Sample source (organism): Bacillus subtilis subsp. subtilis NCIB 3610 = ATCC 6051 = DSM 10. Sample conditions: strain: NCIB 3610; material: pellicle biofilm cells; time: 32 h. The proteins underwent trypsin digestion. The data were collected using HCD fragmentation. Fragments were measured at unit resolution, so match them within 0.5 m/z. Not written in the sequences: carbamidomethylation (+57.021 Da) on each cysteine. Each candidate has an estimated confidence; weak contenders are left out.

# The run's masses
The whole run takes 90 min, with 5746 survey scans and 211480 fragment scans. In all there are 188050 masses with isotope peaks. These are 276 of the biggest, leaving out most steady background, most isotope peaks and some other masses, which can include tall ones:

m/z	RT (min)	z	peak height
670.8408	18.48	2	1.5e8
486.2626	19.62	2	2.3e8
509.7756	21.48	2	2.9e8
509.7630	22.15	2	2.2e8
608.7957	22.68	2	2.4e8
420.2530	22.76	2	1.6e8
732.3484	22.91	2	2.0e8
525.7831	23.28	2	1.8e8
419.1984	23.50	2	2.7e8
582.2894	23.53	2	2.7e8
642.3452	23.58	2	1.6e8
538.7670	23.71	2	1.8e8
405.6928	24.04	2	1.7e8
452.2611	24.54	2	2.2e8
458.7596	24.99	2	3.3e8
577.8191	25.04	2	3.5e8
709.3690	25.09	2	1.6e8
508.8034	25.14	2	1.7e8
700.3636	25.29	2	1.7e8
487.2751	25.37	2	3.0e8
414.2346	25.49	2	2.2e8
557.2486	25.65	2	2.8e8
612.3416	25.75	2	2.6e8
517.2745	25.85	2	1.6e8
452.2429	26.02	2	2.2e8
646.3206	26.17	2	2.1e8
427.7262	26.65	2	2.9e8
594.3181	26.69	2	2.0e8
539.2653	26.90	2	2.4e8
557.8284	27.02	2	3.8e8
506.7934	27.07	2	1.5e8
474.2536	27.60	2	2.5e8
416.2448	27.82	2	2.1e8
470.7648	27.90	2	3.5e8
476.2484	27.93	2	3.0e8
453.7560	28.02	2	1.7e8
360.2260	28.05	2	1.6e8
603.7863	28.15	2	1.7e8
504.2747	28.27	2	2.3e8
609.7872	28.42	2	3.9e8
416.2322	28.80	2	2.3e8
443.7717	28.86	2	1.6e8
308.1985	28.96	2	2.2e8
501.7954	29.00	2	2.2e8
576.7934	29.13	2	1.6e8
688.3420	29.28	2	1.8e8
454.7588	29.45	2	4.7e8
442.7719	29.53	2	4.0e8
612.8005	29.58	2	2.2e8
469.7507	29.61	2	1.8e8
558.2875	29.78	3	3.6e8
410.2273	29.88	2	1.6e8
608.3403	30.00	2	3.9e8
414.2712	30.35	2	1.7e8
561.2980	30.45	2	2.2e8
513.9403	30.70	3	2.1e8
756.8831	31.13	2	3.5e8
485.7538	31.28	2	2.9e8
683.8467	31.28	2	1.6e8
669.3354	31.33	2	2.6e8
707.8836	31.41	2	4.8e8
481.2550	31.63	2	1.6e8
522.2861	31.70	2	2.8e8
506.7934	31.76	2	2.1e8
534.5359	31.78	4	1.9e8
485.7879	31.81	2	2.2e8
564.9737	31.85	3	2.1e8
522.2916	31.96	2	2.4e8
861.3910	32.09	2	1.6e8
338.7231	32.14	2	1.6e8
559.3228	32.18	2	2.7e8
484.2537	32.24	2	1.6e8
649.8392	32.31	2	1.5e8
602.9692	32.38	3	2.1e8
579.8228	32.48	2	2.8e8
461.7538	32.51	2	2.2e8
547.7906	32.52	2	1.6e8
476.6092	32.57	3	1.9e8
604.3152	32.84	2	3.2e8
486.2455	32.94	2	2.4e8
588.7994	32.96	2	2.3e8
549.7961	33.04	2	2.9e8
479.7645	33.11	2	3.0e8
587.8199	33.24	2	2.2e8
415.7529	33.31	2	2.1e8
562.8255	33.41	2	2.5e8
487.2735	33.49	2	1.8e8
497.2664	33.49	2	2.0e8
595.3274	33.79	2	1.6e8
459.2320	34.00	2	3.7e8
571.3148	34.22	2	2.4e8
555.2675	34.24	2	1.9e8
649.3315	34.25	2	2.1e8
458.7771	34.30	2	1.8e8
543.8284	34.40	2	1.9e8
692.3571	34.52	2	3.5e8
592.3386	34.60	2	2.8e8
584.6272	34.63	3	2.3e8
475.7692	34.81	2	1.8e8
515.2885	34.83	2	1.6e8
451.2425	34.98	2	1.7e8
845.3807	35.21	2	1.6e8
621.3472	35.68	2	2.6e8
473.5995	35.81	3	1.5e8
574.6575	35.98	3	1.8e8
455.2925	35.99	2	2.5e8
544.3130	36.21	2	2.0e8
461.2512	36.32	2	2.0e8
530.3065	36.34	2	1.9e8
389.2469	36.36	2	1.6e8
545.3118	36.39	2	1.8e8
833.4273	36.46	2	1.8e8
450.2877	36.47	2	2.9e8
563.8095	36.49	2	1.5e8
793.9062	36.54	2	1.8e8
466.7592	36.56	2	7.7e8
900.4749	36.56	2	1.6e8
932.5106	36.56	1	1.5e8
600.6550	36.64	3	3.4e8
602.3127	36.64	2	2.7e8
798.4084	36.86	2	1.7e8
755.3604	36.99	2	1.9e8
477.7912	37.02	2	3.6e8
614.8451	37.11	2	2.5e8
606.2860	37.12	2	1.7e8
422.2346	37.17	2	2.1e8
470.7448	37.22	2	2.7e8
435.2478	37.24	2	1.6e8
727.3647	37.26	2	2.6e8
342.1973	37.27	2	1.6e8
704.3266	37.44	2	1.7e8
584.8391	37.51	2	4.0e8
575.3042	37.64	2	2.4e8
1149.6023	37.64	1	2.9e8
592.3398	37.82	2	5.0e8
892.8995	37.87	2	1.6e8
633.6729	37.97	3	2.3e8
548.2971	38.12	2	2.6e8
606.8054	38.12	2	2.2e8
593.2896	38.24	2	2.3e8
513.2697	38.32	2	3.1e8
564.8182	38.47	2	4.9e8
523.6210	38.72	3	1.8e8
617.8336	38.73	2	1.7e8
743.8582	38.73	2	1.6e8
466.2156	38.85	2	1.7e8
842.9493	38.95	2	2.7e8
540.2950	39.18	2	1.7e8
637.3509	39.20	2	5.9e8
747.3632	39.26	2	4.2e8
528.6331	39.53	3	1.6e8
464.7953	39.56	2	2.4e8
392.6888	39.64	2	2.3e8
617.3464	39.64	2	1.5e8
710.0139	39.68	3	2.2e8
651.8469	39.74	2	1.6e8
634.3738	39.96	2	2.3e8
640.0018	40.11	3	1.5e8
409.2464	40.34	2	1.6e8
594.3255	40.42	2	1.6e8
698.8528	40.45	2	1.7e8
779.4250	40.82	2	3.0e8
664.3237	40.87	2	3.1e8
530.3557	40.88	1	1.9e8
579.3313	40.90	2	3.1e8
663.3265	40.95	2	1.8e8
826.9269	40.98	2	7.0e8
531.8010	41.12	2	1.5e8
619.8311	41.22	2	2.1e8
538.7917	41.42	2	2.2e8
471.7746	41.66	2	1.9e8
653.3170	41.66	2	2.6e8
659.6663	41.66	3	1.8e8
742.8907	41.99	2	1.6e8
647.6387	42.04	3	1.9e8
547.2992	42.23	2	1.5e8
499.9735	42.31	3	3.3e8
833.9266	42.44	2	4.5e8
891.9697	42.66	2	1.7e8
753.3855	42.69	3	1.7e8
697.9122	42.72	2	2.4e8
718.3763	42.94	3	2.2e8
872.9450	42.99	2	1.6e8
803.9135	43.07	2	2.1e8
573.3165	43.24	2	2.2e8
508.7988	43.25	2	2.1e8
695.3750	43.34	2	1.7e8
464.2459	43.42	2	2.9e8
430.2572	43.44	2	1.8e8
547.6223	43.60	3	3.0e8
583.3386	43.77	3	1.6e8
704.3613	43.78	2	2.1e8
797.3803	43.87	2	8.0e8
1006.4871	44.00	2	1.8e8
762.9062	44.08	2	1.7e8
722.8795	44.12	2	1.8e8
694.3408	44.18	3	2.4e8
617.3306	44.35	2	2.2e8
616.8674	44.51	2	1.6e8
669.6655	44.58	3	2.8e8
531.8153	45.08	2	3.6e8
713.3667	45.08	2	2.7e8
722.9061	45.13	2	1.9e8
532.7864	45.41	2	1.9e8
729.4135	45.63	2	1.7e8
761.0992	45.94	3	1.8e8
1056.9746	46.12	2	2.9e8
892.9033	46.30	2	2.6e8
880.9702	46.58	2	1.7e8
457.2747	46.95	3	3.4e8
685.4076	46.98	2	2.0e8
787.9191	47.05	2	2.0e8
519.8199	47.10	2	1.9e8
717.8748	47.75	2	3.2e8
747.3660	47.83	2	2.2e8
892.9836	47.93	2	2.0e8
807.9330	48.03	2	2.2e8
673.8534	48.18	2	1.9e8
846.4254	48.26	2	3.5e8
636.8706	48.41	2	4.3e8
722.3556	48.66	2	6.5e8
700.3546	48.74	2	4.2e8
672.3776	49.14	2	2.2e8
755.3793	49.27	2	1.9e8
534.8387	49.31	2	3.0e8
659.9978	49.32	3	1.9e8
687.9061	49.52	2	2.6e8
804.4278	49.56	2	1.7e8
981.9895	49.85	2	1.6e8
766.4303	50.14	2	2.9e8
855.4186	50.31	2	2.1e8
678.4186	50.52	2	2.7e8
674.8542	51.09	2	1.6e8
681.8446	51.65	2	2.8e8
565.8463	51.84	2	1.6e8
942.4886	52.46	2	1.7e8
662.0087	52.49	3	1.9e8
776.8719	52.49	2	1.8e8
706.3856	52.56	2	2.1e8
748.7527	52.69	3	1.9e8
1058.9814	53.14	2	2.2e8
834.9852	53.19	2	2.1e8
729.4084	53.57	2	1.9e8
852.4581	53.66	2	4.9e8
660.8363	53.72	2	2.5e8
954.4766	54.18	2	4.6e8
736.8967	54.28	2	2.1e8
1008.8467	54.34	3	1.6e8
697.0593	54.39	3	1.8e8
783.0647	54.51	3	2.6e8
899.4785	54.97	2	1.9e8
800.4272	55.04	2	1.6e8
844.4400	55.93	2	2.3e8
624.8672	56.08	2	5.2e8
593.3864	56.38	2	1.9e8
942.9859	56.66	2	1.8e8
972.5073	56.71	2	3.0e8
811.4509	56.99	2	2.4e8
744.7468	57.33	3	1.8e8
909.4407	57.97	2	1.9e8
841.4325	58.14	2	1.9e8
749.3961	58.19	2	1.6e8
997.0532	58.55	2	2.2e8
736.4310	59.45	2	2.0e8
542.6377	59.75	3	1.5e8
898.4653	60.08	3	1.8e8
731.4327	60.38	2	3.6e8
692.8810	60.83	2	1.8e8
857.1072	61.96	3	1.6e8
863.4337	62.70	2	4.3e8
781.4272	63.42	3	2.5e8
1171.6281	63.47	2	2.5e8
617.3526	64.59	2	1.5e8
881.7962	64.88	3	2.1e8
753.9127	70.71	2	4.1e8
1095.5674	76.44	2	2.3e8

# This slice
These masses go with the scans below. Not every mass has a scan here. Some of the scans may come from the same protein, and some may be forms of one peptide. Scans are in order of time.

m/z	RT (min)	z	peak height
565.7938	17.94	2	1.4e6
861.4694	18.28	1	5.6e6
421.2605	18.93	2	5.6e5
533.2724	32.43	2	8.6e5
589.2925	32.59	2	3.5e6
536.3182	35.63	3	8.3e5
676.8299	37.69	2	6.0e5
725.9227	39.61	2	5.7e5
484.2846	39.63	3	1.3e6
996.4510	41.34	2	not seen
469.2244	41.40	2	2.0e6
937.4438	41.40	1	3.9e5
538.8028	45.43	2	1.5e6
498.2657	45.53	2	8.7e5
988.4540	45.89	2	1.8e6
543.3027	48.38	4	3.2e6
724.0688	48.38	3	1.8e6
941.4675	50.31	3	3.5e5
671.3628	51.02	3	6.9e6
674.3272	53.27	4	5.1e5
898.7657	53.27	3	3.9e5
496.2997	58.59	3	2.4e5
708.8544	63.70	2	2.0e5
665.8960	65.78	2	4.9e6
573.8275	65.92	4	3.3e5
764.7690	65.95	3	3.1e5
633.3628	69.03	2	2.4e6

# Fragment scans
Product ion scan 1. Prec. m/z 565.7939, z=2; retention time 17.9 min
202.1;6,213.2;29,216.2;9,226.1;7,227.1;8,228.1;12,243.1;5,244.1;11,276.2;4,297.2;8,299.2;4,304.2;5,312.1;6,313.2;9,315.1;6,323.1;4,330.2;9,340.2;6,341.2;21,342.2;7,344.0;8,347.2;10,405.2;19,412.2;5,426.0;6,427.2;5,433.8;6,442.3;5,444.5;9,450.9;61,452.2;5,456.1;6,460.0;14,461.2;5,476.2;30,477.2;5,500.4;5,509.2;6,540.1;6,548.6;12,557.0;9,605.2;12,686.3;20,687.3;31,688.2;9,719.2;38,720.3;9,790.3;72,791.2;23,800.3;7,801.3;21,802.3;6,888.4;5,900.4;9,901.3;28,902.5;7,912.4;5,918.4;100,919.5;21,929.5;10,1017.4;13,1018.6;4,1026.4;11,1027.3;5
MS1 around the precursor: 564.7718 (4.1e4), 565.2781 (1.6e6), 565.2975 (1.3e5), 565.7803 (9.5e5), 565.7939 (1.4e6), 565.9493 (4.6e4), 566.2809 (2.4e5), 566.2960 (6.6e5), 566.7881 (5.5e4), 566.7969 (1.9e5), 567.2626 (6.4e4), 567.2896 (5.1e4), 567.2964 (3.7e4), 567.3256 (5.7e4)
Proposed sequence: IVQANEATER
Confidence: secure
Marked peaks: b2 = 213.2; y2 = 304.2; a3 = 313.2; b3-H2O = 323.1; b3 = 341.2; y3 = 405.2; b4 = 412.2; y8-H2O(2+) = 450.9; y4 = 476.2; y4+i = 477.2; prec-H2O(2+) = 557.0; y5 = 605.2; y6 = 719.2; y6+i = 720.3; y7 = 790.3; y7+i = 791.2; y8-H2O = 900.4; y8-NH3 = 901.3; y8-NH3+i = 902.5; y8 = 918.4; y8+i = 919.5; y9 = 1017.4; y9+i = 1018.6

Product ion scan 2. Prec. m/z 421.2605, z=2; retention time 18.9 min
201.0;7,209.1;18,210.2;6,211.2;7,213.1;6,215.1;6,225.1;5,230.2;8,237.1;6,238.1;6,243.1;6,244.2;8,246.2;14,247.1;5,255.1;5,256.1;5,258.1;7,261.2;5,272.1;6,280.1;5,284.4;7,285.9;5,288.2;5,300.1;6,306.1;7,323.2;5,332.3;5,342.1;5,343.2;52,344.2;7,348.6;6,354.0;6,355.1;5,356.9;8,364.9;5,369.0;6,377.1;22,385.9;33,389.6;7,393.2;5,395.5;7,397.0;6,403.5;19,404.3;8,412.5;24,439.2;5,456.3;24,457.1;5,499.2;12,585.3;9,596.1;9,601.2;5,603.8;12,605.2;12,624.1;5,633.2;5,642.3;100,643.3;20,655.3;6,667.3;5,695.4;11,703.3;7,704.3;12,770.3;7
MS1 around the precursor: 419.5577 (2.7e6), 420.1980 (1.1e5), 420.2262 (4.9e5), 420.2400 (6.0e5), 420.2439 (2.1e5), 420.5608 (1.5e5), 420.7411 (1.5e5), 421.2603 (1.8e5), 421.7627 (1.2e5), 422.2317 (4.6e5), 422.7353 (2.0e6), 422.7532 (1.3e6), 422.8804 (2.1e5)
Proposed sequence: AKGELPVK
Confidence: secure
Marked peaks: y2 = 246.2; y3 = 343.2; y7(2+) = 385.9; prec-H2O(2+) = 412.5; y4-NH3 = 439.2; y4 = 456.3; y4+i = 457.1; b5 = 499.2; y5 = 585.3; b6 = 596.1; y6 = 642.3; y6+i = 643.3; b7 = 695.4

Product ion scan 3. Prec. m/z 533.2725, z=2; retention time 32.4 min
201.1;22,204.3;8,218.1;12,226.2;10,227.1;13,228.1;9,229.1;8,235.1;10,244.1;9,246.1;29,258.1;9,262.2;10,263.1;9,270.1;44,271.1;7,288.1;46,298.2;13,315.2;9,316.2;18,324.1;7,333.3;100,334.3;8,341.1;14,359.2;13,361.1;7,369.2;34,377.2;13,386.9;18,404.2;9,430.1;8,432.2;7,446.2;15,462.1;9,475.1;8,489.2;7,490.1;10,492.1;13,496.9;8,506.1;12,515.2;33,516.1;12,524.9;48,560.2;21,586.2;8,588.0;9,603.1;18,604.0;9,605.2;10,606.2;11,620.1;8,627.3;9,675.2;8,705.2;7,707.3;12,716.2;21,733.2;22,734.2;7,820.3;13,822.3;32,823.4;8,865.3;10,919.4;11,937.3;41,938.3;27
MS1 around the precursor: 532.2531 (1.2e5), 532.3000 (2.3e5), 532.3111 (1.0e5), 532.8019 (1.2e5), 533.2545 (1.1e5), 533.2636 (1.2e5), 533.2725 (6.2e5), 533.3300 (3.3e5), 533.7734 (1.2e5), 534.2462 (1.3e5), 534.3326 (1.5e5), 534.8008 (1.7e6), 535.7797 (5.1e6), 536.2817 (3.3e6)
Proposed sequence: KDFDNIWK
Confidence: secure
Marked peaks: b2 = 244.1; y2-H2O = 315.2; y2 = 333.3; y3 = 446.2; b4-NH3 = 489.2; b4 = 506.1; y4 = 560.2; b5 = 620.1; y5 = 675.2; a6 = 705.2; b6 = 733.2; b6+i = 734.2; y6 = 822.3; y6+i = 823.4; b7 = 919.4; y7 = 937.3; y7+i = 938.3

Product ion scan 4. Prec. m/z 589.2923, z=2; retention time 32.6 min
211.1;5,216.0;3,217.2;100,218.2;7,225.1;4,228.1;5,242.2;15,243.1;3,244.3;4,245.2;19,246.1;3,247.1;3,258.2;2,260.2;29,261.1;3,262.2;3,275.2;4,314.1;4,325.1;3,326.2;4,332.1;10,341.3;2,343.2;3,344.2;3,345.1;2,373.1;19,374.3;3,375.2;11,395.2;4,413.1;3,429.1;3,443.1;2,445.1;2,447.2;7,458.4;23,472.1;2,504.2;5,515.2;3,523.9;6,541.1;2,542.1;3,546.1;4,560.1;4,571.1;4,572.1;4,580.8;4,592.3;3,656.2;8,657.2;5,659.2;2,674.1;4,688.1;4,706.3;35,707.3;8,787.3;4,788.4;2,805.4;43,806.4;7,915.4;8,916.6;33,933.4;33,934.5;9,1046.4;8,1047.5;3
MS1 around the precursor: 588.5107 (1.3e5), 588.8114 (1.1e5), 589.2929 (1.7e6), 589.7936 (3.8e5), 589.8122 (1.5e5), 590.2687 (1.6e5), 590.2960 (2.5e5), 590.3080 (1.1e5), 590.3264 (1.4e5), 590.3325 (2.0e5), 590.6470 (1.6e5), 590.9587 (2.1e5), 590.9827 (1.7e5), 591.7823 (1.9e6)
Proposed sequence: MLQVDSEDLK
Confidence: secure
Marked peaks: a2 = 217.2; y2-H2O = 242.2; b2 = 245.2; y2 = 260.2; b3 = 373.1; b3+i = 374.3; y3 = 375.2; y8-H2O(2+) = 458.4; b4 = 472.1; y4 = 504.2; b6-H2O = 656.2; y6 = 706.3; y6+i = 707.3; y7-H2O = 787.3; y7-H2O+i = 788.4; y7 = 805.4; y7+i = 806.4; y8-H2O = 915.4; y8 = 933.4; y8+i = 934.5; y9 = 1046.4; y9+i = 1047.5

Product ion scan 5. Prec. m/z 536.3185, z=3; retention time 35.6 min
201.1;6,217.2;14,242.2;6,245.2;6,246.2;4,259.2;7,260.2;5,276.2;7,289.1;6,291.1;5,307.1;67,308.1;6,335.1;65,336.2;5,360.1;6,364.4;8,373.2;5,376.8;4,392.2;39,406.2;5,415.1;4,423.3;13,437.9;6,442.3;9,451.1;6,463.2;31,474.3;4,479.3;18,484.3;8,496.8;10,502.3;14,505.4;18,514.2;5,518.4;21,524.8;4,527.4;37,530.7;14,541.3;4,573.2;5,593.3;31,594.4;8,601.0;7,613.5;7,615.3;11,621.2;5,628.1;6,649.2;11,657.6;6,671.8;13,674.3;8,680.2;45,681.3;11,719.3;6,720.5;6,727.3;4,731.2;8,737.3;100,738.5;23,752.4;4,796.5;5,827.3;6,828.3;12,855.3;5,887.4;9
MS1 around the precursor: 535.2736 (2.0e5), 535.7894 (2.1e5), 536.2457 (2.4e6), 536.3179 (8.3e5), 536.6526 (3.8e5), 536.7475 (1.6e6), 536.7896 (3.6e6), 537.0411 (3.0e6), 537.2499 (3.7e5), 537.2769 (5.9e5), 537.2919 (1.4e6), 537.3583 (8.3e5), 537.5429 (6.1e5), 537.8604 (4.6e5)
Proposed sequence: RTILENQHLTILR
Confidence: probable
Marked peaks: b5(2+) = 307.1; b6(2+) = 364.4; y6(2+) = 376.8; b4 or y4-H2O = 484.3; b8(2+) = 496.8; y4 = 502.3; prec-H2O(3+) = 530.7; b5 = 613.5; y5 = 615.3; b6 = 727.3; y6 = 752.4; b7 = 855.3

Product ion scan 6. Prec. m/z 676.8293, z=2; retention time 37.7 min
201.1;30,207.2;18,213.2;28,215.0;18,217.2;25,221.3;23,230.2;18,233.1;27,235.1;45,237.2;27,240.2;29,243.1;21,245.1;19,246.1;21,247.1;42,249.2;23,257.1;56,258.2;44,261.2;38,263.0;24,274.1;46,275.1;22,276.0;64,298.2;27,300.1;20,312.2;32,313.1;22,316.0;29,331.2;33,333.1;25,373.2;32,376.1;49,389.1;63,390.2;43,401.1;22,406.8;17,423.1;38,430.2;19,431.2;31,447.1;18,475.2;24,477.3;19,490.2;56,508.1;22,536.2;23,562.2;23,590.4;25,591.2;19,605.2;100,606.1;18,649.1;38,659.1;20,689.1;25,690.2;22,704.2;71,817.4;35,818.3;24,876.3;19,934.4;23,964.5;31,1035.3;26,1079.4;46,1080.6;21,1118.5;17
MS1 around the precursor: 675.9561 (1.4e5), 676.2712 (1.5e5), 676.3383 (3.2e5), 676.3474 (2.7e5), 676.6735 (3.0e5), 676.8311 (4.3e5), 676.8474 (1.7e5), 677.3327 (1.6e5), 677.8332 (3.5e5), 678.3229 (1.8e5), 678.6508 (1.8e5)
Proposed sequence: LCDFLVDSQQK
Confidence: secure
Marked peaks: a2 = 246.1; y2-H2O = 257.1; b2 = 274.1; b3 = 389.1; y4 = 490.2; a4 = 508.1; b4 = 536.2; y5 = 605.2; y5+i = 606.1; b5 = 649.1; y6 = 704.2; y7 = 817.4; y8 = 964.5; y9 = 1079.4

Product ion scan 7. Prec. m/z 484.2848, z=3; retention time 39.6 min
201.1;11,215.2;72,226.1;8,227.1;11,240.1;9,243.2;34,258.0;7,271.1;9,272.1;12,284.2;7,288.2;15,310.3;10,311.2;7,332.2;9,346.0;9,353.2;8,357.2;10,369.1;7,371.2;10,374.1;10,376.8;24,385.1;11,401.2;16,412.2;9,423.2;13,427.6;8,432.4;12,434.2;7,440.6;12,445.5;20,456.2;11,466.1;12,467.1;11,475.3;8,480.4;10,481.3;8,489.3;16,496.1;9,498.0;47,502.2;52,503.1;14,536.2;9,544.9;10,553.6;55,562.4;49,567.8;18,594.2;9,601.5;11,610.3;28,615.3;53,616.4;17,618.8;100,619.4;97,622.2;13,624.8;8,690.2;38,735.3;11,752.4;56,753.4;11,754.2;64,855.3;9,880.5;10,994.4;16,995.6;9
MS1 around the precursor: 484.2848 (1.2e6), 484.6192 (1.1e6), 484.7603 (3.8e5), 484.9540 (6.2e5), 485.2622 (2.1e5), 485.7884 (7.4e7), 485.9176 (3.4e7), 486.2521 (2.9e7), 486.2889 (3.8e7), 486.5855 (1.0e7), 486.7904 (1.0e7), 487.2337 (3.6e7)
Relative to scan 5, this peptide measures about 156.10 Da lighter. Recurring here: that scan's y4, y5, y6 and y6(2+).
Proposed sequence: TILENQHLTILR
Confidence: secure
Marked peaks: y3(2+) = 201.1; b2 = 215.2; y2-NH3 = 271.1; y2 = 288.2; y6(2+) = 376.8; y3 = 401.2; y7(2+) = 440.6; b8-H2O(2+) = 466.1; b8(2+) = 475.3; y8(2+) = 498.0; y4 = 502.2; y4+i = 503.1; y9(2+) = 562.4; y5 = 615.3; y5+i = 616.4; y10(2+) = 618.8; y6 = 752.4; y6+i = 753.4; y7 = 880.5; y8 = 994.4

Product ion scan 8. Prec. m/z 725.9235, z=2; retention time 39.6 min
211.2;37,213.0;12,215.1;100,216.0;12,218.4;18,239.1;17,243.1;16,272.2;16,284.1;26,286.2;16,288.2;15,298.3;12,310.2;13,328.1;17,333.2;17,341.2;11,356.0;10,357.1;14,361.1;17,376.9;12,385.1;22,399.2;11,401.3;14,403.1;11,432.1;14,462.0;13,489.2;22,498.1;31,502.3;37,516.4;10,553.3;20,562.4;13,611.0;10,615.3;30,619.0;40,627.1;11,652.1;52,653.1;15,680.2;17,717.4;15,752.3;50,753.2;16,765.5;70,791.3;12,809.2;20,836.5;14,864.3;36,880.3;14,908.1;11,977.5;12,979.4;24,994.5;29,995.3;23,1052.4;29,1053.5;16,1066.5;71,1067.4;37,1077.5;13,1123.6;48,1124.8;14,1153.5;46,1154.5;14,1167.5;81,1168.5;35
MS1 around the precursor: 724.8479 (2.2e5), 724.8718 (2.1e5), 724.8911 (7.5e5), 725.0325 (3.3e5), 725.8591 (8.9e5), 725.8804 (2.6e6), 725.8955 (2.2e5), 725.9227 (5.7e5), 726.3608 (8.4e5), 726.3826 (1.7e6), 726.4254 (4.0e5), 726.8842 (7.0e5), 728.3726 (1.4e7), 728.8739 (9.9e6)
Same neutral mass as scan 7, in a different charge state and at about the same time. Recurring here: scan 7's y4, y5, y6, y6(2+), y8, y8(2+), y9(2+) and y10(2+).
Proposed sequence: TILENQHLTILR
Confidence: secure
Marked peaks: b2 = 215.1; y2 = 288.2; b3-H2O = 310.2; b3 = 328.1; y6(2+) = 376.9; y3 = 401.3; y8(2+) = 498.1; y4 = 502.3; b5-H2O or y9-H2O(2+) = 553.3; y9(2+) = 562.4; y5 = 615.3; y10(2+) = 619.0; y6 = 752.3; y6+i = 753.2; y8-NH3 = 977.5; y8 = 994.5; y8+i = 995.3; y9 = 1123.6

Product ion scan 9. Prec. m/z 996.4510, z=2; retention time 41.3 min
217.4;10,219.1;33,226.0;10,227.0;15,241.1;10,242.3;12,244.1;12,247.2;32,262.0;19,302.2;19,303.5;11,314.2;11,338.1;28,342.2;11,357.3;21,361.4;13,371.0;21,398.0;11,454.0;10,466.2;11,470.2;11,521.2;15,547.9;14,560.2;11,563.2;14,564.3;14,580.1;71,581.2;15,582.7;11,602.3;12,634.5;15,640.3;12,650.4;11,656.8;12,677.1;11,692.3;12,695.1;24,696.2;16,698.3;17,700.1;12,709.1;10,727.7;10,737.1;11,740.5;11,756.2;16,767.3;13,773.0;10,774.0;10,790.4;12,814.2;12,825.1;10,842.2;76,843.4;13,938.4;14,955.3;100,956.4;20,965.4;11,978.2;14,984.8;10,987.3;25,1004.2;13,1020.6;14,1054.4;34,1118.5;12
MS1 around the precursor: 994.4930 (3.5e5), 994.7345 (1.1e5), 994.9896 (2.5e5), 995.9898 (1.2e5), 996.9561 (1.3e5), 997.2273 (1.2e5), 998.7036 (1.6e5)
Proposed sequence: VFNGSM(ox)DGNVLFDNQYR
Confidence: secure
Marked peaks: a2 = 219.1; b2 = 247.2; y2 = 338.1; y3 = 466.2; y4 = 580.1; y4+i = 581.2; y5 = 695.1; b7 = 767.3; y6 = 842.2; y6+i = 843.4; y7 = 955.3; y7+i = 956.4; prec-H2O(2+) = 987.3; y8 = 1054.4

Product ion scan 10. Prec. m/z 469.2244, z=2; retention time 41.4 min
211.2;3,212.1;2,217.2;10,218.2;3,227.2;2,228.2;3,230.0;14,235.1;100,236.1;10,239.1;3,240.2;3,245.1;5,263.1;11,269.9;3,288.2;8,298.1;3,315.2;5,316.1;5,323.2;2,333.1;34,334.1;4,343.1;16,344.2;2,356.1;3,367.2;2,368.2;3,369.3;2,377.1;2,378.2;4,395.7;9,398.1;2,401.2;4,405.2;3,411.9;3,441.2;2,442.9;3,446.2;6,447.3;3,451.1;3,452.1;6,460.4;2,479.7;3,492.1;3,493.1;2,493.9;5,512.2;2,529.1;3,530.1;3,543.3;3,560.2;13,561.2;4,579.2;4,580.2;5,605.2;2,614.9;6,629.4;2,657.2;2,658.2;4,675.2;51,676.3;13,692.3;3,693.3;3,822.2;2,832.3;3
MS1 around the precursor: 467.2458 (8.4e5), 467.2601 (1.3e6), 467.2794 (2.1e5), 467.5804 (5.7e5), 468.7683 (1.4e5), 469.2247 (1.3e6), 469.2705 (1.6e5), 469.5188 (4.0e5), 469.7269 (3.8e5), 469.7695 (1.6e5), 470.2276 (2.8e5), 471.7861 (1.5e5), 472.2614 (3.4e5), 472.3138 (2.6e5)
Relative to scan 3, this peptide measures about 128.10 Da lighter. The peaks in common include that scan's y2, y3, y4 and y5. Shifted by that mass: scan 3's b4 to 378.2 (b3 here), b5 to 492.1 (b4 here), b6 to 605.2 (b5 here).
Proposed sequence: DFDNIWK
Confidence: secure
Marked peaks: a2 = 235.1; b2-H2O = 245.1; b2 = 263.1; y2-H2O = 315.2; y2 = 333.1; b3 = 378.2; y3 = 446.2; b4 = 492.1; y4-NH3 = 543.3; y4 = 560.2; y4+i = 561.2; b5 = 605.2; y5 = 675.2; y5+i = 676.3

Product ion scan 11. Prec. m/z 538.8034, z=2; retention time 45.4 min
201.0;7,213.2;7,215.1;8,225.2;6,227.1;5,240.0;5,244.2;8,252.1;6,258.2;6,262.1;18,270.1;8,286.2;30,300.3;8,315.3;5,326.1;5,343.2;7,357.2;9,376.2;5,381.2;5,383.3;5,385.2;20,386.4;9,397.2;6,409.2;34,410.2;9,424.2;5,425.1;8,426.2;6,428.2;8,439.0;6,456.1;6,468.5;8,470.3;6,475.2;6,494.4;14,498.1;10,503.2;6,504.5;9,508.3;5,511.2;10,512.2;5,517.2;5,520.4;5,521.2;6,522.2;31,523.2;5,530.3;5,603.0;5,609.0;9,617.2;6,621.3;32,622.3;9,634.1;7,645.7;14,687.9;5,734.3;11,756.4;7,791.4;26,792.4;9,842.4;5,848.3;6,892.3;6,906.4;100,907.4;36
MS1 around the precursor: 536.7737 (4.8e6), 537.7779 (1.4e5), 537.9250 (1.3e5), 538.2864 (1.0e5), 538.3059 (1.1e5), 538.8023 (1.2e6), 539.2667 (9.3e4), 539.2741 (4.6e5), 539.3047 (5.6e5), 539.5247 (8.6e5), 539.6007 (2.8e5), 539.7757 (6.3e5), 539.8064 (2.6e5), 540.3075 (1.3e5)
Proposed sequence: AVDGIVLFDK
Confidence: secure
Marked peaks: a3 = 258.2; y2 = 262.1; b3 = 286.2; b4 = 343.2; y3 = 409.2; y3+i = 410.2; a5 = 428.2; b5 = 456.1; y9-H2O(2+) = 494.4; y9(2+) = 503.2; y4 = 522.2; y4+i = 523.2; y5 = 621.3; y5+i = 622.3; y6 = 734.3; y7 = 791.4; y7+i = 792.4; y8 = 906.4; y8+i = 907.4

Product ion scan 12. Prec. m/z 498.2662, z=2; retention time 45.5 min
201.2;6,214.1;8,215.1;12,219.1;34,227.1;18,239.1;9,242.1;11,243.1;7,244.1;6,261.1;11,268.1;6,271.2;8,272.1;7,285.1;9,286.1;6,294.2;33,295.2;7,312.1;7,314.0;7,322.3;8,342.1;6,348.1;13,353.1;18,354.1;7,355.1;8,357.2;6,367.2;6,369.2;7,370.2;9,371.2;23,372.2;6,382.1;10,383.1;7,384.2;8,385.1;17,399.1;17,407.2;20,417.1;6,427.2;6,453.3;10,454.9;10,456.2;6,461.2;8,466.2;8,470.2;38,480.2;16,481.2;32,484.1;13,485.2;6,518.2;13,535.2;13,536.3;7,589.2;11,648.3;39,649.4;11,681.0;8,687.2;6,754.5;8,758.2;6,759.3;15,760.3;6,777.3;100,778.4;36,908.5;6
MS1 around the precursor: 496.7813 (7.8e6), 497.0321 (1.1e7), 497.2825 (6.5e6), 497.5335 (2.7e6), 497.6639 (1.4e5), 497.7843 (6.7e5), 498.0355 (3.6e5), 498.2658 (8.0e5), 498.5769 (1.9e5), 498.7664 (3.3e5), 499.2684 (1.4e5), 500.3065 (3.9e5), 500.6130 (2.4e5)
Proposed sequence: SMELQLFK
Confidence: secure
Marked peaks: b2-H2O = 201.2; b2 = 219.1; y4(2+) = 268.1; y2 = 294.2; b3 = 348.1; y3 = 407.2; y7(2+) = 454.9; b4 = 461.2; y4-NH3 = 518.2; y4 = 535.2; b5 = 589.2; y5 = 648.3; y5+i = 649.4; y6-H2O = 759.3; y6 = 777.3; y6+i = 778.4; y7 = 908.5

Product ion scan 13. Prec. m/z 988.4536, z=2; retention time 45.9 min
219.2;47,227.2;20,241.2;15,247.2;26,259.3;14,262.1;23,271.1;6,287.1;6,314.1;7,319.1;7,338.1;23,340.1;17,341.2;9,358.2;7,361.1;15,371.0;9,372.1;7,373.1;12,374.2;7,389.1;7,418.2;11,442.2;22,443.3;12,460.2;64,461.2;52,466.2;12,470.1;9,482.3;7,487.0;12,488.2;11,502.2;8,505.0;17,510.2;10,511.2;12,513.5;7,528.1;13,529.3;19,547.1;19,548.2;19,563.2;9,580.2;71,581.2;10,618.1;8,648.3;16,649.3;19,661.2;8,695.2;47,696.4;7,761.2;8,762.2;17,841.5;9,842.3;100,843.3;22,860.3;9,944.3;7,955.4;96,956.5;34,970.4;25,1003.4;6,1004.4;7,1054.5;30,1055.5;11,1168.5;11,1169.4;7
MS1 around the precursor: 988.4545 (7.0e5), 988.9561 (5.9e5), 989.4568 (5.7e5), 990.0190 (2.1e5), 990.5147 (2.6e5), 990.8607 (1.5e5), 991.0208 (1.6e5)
Compared with scan 9, the neutral mass is about 15.99 Da lighter. Recurring here: scan 9's b2, y2, y3, y4, y5, y6, y7 and y8.
Proposed sequence: VFNGSMDGNVLFDNQYR
Confidence: secure
Marked peaks: a2 = 219.2; b2 = 247.2; y2 = 338.1; b3 = 361.1; b4 = 418.2; y3 = 466.2; y4-NH3 = 563.2; y4 = 580.2; y4+i = 581.2; b6-H2O = 618.1; y5 = 695.2; y5+i = 696.4; y6 = 842.3; y6+i = 843.3; y7 = 955.4; y7+i = 956.5; b10-H2O = 1003.4; b10-NH3 = 1004.4; y8 = 1054.5; y8+i = 1055.5; y9 = 1168.5; y9+i = 1169.4

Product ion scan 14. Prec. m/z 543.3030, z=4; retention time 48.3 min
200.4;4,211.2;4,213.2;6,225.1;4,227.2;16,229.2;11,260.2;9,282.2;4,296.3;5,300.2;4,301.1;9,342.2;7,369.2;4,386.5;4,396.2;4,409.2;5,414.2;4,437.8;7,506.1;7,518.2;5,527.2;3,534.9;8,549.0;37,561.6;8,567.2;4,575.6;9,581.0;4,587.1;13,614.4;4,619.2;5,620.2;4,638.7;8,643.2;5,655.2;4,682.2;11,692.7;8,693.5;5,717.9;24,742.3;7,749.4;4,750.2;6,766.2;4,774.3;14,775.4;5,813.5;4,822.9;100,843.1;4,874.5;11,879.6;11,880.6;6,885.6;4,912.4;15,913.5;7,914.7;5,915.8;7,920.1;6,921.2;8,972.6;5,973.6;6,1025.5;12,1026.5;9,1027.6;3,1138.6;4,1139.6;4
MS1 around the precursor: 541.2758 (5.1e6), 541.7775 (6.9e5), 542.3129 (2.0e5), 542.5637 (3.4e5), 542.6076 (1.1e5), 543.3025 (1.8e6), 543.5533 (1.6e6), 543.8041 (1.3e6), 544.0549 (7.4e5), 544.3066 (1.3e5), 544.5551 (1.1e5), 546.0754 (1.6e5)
Proposed sequence: IIDANPLASHILGLSHEEIK
Confidence: secure
Marked peaks: b2 = 227.2; y2 = 260.2; b3 = 342.2; y4 = 518.2; b5 = 527.2; y15(3+) = 549.0; y11(2+) = 638.7; y5 = 655.2; y12(2+) = 682.2; y13(2+) = 717.9; y6 = 742.3; y14(2+) = 774.3; y15(2+) = 822.9; y16(2+) = 879.6; y8 = 912.4; y8+i = 913.5; y18(2+) = 972.6; y9 = 1025.5; y9+i = 1026.5; y10 = 1138.6; y10+i = 1139.6

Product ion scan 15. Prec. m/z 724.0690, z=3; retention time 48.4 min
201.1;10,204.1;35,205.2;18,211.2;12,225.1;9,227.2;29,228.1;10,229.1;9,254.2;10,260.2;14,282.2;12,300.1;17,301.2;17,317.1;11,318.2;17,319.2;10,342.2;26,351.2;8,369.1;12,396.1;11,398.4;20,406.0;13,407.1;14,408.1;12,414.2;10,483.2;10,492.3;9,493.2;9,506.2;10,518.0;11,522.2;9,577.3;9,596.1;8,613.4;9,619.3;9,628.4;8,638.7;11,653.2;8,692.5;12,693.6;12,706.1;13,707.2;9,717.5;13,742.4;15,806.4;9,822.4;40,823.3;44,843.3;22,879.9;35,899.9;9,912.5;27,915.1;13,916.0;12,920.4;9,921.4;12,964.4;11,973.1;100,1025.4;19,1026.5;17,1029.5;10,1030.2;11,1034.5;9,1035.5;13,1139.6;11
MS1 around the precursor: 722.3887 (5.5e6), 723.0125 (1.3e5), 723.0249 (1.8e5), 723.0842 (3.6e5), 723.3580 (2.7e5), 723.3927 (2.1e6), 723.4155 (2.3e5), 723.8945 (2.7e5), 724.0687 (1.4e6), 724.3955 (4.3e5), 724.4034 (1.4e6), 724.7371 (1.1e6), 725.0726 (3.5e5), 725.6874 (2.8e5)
Same neutral mass as scan 14, in a different charge state and at about the same time. The peaks in common include that scan's b3, y2, y6, y8, y9, y13(2+), y15(2+) and y16(2+).
Proposed sequence: IIDANPLASHILGLSHEEIK
Confidence: secure
Marked peaks: b2 = 227.2; y2 = 260.2; b3 = 342.2; y13(2+) = 717.5; y6 = 742.4; y15(2+) = 822.4; y16(2+) = 879.9; y8 = 912.5; y17(2+) = 915.1; y9 = 1025.4

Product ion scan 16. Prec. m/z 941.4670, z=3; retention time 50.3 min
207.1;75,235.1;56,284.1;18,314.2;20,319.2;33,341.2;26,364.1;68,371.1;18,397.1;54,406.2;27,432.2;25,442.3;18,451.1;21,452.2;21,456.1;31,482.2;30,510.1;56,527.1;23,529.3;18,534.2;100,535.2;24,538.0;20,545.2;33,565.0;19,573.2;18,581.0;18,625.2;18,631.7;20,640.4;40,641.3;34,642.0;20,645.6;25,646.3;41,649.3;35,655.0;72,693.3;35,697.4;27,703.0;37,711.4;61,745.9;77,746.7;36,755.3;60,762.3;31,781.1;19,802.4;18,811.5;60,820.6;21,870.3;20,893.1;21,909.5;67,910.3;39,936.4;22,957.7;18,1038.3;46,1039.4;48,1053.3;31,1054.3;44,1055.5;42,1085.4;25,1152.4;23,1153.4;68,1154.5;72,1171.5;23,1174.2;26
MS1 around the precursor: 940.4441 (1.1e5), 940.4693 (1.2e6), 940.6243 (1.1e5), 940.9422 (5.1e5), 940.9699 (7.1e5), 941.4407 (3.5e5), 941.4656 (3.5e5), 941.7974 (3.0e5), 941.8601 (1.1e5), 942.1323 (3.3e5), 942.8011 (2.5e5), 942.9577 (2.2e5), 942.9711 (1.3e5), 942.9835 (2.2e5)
Proposed sequence: SFEINHNELSHLSLYEFIDSGSRK
Confidence: secure
Marked peaks: a2 = 207.1; b2 = 235.1; b3 = 364.1; y5 = 534.2; y5+i = 535.2; b5-H2O = 573.2; y6 = 649.3; b12(2+) = 711.4; b13(2+) = 755.3; y7 = 762.3; b14-H2O(2+) = 802.4; b14(2+) = 811.5; y21(3+) = 820.6; y15(2+) = 870.3; b15(2+) = 893.1; y8 = 909.5; b16(2+) = 957.7; b10 = 1171.5

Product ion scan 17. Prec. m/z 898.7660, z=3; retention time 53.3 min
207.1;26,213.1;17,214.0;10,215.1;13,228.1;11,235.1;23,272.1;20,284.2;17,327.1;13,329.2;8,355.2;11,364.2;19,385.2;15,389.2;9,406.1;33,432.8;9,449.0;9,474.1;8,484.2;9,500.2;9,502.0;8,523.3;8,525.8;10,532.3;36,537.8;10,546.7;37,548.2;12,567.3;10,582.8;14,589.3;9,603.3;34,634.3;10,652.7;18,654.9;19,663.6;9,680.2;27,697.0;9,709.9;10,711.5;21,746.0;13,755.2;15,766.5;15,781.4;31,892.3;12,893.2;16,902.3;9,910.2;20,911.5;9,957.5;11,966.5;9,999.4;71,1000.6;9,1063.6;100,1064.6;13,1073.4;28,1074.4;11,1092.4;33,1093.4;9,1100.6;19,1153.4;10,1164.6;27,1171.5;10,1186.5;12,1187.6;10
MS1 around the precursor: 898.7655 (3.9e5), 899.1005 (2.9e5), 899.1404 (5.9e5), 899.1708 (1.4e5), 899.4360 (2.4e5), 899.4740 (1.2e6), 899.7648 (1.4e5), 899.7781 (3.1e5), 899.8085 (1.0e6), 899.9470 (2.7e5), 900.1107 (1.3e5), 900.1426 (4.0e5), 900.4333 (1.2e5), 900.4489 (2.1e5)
Compared with scan 16, the neutral mass is about 128.10 Da lighter. Recurring here: scan 16's b2, b3, b10, b12(2+) and b16(2+). Moved by the same mass: scan 16's y5 to 406.1 (y4 here), y7 to 634.3 (y6 here), y8 to 781.4 (y7 here).
Proposed sequence: SFEINHNELSHLSLYEFIDSGSR
Confidence: secure
Marked peaks: a2 = 207.1; b2 = 235.1; b3 = 364.2; y4-NH3 = 389.2; y4 = 406.1; y6 = 634.3; b11(2+) = 654.9; b12(2+) = 711.5; b13-H2O(2+) = 746.0; y7 = 781.4; y8 = 910.2; b16(2+) = 957.5; y9 = 1073.4; y9+i = 1074.4; b10 = 1171.5; y10 = 1186.5; y10+i = 1187.6

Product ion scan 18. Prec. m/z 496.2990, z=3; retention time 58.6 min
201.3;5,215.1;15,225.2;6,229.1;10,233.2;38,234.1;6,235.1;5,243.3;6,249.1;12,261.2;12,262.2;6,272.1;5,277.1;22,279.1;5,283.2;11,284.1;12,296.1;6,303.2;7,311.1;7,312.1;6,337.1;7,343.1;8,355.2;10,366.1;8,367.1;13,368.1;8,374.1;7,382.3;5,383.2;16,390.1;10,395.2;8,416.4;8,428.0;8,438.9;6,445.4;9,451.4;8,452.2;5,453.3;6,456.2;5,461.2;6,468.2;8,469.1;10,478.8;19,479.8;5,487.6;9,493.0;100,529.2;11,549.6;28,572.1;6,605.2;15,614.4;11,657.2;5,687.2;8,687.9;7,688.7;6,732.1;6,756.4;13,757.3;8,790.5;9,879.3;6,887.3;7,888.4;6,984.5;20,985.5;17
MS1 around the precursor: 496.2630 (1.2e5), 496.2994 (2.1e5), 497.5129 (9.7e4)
Proposed sequence: IFELPMNLLLKR
Confidence: secure
Marked peaks: a2 = 233.2; b2 = 261.2; y2 = 303.2; b6(2+) = 366.1; b3 = 390.1; y3 = 416.4; y8(2+) = 493.0; y4 = 529.2; y9(2+) = 549.6; y10(2+) = 614.4; y6 = 756.4; y6+i = 757.3; y8 = 984.5

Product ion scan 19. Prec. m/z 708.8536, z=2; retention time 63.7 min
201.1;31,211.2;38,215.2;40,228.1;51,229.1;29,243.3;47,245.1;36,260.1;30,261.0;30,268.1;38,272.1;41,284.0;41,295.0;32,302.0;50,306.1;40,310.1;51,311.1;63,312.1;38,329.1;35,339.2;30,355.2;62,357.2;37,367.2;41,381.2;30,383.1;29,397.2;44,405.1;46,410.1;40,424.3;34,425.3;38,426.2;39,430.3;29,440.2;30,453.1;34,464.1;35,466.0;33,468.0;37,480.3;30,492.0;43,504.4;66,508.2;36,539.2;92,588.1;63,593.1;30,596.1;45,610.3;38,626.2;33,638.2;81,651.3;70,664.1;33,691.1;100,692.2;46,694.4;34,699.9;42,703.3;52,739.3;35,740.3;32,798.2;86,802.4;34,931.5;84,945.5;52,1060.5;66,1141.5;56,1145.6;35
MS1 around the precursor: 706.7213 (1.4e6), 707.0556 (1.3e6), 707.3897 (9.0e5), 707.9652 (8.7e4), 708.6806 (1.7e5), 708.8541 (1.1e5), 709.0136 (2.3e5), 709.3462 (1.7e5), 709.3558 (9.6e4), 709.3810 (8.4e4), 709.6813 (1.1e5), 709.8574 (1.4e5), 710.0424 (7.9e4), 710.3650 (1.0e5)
Proposed sequence: GIGEDFFFVVMR
Confidence: secure
Marked peaks: b3 = 228.1; y2 = 306.1; b4-H2O = 339.2; b4 = 357.2; y3 = 405.1; y4 = 504.4; y5 = 651.3; prec-H2O(2+) = 699.9; y6 = 798.2; y7 = 945.5; y8 = 1060.5

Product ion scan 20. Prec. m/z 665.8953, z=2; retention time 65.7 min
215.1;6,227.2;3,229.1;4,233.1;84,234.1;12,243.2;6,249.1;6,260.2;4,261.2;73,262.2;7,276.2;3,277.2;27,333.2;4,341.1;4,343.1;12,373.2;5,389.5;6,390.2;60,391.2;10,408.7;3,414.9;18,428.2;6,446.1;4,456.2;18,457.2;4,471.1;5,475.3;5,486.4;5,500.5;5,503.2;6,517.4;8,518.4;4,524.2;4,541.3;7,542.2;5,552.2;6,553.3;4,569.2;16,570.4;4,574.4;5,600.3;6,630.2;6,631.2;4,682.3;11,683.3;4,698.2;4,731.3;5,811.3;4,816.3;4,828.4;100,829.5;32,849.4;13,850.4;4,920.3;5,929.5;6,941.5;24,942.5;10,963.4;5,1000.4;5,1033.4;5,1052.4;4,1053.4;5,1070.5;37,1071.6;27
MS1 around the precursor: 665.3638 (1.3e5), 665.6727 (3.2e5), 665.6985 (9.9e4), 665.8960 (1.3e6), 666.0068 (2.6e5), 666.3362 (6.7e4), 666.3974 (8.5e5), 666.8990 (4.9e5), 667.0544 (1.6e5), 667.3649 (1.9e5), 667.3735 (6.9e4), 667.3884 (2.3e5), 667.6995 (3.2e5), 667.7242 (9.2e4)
Compared with scan 18, the neutral mass is about 156.10 Da lighter. The peaks in common include that scan's b2 and b3. Shifted by that mass, divided by the ion's charge: that scan's y3 to 260.2 (y2 here), y8 to 828.4 (y7 here), y8(2+) to 414.9 (y7(2+) here).
Proposed sequence: IFELPMNLLLK
Confidence: secure
Marked peaks: a2 = 233.1; y2 = 260.2; b2 = 261.2; b3 = 390.2; b3+i = 391.2; y7(2+) = 414.9; a4 = 475.3; y4 = 486.4; b4 = 503.2; y7-NH3 = 811.3; y7 = 828.4; y7+i = 829.5; y8 = 941.5; y8+i = 942.5; y9 = 1070.5; b9 = 1071.6

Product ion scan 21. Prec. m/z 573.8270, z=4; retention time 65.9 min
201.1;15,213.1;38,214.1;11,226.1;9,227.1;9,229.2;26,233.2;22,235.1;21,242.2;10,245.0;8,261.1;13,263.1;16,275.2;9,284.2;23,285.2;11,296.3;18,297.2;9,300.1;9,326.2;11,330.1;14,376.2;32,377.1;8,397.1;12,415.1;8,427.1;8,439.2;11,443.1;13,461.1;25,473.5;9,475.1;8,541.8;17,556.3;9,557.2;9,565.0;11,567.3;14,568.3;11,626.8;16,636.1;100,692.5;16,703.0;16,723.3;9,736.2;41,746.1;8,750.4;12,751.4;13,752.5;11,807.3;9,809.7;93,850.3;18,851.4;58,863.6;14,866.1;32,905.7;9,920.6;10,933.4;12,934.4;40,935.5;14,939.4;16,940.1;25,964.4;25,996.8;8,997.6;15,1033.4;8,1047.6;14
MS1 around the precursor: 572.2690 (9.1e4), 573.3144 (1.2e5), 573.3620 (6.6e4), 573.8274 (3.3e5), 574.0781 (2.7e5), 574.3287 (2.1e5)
Proposed sequence: SVLDFLFSIPKDELNLSVKK
Confidence: secure
Marked peaks: y2 = 275.2; b3 = 300.1; b4 = 415.1; y4 = 461.1; y11(2+) = 636.1; y12(2+) = 692.5; y18(3+) = 703.0; y13(2+) = 736.2; y14(2+) = 809.7; y15(2+) = 866.1; y16(2+) = 939.4

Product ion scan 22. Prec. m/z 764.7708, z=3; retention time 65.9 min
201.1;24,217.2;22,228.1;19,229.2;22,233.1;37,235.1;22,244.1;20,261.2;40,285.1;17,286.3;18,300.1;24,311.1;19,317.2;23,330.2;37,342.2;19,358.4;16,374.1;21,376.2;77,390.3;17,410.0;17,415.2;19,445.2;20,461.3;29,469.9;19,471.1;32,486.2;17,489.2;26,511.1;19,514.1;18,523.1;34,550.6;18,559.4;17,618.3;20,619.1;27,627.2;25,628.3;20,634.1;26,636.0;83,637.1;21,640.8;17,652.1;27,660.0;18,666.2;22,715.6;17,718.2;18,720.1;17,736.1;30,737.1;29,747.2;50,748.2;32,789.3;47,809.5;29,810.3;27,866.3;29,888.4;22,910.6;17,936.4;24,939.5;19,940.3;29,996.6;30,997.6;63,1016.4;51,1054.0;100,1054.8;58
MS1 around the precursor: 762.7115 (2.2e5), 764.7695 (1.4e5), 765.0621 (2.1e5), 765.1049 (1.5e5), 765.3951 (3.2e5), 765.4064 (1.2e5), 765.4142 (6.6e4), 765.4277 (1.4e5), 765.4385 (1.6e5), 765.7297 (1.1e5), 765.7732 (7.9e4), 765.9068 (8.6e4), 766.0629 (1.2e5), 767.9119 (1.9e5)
The same neutral mass as scan 21, at another charge and at about the same time. Recurring here: that scan's b3, b4, y4, y11(2+), y14(2+), y15(2+) and y16(2+).
Proposed sequence: SVLDFLFSIPKDELNLSVKK
Confidence: probable
Marked peaks: b3 = 300.1; y3 = 374.1; b4 = 415.2; y4 = 461.3; y11(2+) = 636.0; y13(2+) or y19(3+) = 736.1; y14(2+) = 809.5; y15(2+) = 866.3; y16(2+) = 939.5; y18(2+) = 1054.0

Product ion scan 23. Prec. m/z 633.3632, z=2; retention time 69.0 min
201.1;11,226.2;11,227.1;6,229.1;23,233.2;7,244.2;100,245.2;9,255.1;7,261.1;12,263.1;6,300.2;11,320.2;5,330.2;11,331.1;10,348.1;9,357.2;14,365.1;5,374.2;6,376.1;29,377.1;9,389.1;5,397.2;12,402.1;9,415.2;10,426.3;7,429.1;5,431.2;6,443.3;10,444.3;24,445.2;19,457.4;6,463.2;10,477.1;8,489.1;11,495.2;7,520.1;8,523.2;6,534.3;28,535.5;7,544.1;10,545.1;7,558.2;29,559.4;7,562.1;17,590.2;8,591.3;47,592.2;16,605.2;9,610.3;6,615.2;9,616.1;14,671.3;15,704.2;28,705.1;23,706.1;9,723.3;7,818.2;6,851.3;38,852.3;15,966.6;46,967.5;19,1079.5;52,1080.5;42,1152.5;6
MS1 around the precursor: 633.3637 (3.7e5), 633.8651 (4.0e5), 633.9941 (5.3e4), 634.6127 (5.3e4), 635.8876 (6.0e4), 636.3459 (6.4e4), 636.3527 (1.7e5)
Proposed sequence: SVLDFLFSIPK
Confidence: secure
Marked peaks: y2-H2O = 226.2; y2 = 244.2; b3 = 300.2; y3 = 357.2; b4-H2O = 397.2; b4 = 415.2; y4 = 444.3; a5 = 534.3; b5-H2O = 544.1; b5 = 562.1; y5 = 591.3; y5+i = 592.2; y6 = 704.2; y7 = 851.3; y7+i = 852.3; y8 = 966.6; y8+i = 967.5; y9 = 1079.5; y9+i = 1080.5

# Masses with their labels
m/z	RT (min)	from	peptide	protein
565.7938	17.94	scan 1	IVQANEATER	kinE
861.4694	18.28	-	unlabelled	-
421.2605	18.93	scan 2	AKGELPVK	kinE
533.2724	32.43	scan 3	KDFDNIWK	kinE
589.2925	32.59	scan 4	MLQVDSEDLK	kinE
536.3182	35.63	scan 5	RTILENQHLTILR	kinE
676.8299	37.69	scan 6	LCDFLVDSQQK	kinE
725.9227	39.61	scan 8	TILENQHLTILR	kinE
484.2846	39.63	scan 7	TILENQHLTILR	kinE
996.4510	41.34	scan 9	VFNGSM(ox)DGNVLFDNQYR	kinE
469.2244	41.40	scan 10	DFDNIWK	kinE
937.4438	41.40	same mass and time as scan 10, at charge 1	DFDNIWK	kinE
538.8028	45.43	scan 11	AVDGIVLFDK	kinE
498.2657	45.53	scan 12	SMELQLFK	kinE
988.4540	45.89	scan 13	VFNGSMDGNVLFDNQYR	kinE
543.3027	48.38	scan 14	IIDANPLASHILGLSHEEIK	kinE
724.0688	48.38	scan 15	IIDANPLASHILGLSHEEIK	kinE
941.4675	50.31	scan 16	SFEINHNELSHLSLYEFIDSGSRK	kinE
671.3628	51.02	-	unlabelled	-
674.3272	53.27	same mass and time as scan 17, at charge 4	SFEINHNELSHLSLYEFIDSGSR	kinE
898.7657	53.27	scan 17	SFEINHNELSHLSLYEFIDSGSR	kinE
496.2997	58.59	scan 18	IFELPMNLLLKR	kinE
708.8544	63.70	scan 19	GIGEDFFFVVMR	kinE
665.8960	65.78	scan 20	IFELPMNLLLK	kinE
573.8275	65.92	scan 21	SVLDFLFSIPKDELNLSVKK	kinE
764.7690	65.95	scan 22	SVLDFLFSIPKDELNLSVKK	kinE
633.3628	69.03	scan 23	SVLDFLFSIPK	kinE

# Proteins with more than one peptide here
- Scans 1, 2, 3, 4, 5, 6, 7, 8, 9, 10, 11, 12, 13, 14, 15, 16, 17, 18, 19, 20, 21, 22 and 23: 19 peptides of Sporulation kinase E (kinE, O31661). These scans cover residues 53-72, 75-94, 124-135, 161-170, 184-214, 222-229, 263-270, 305-316, 318-328, 364-376 and 398-434 of its 738 residues.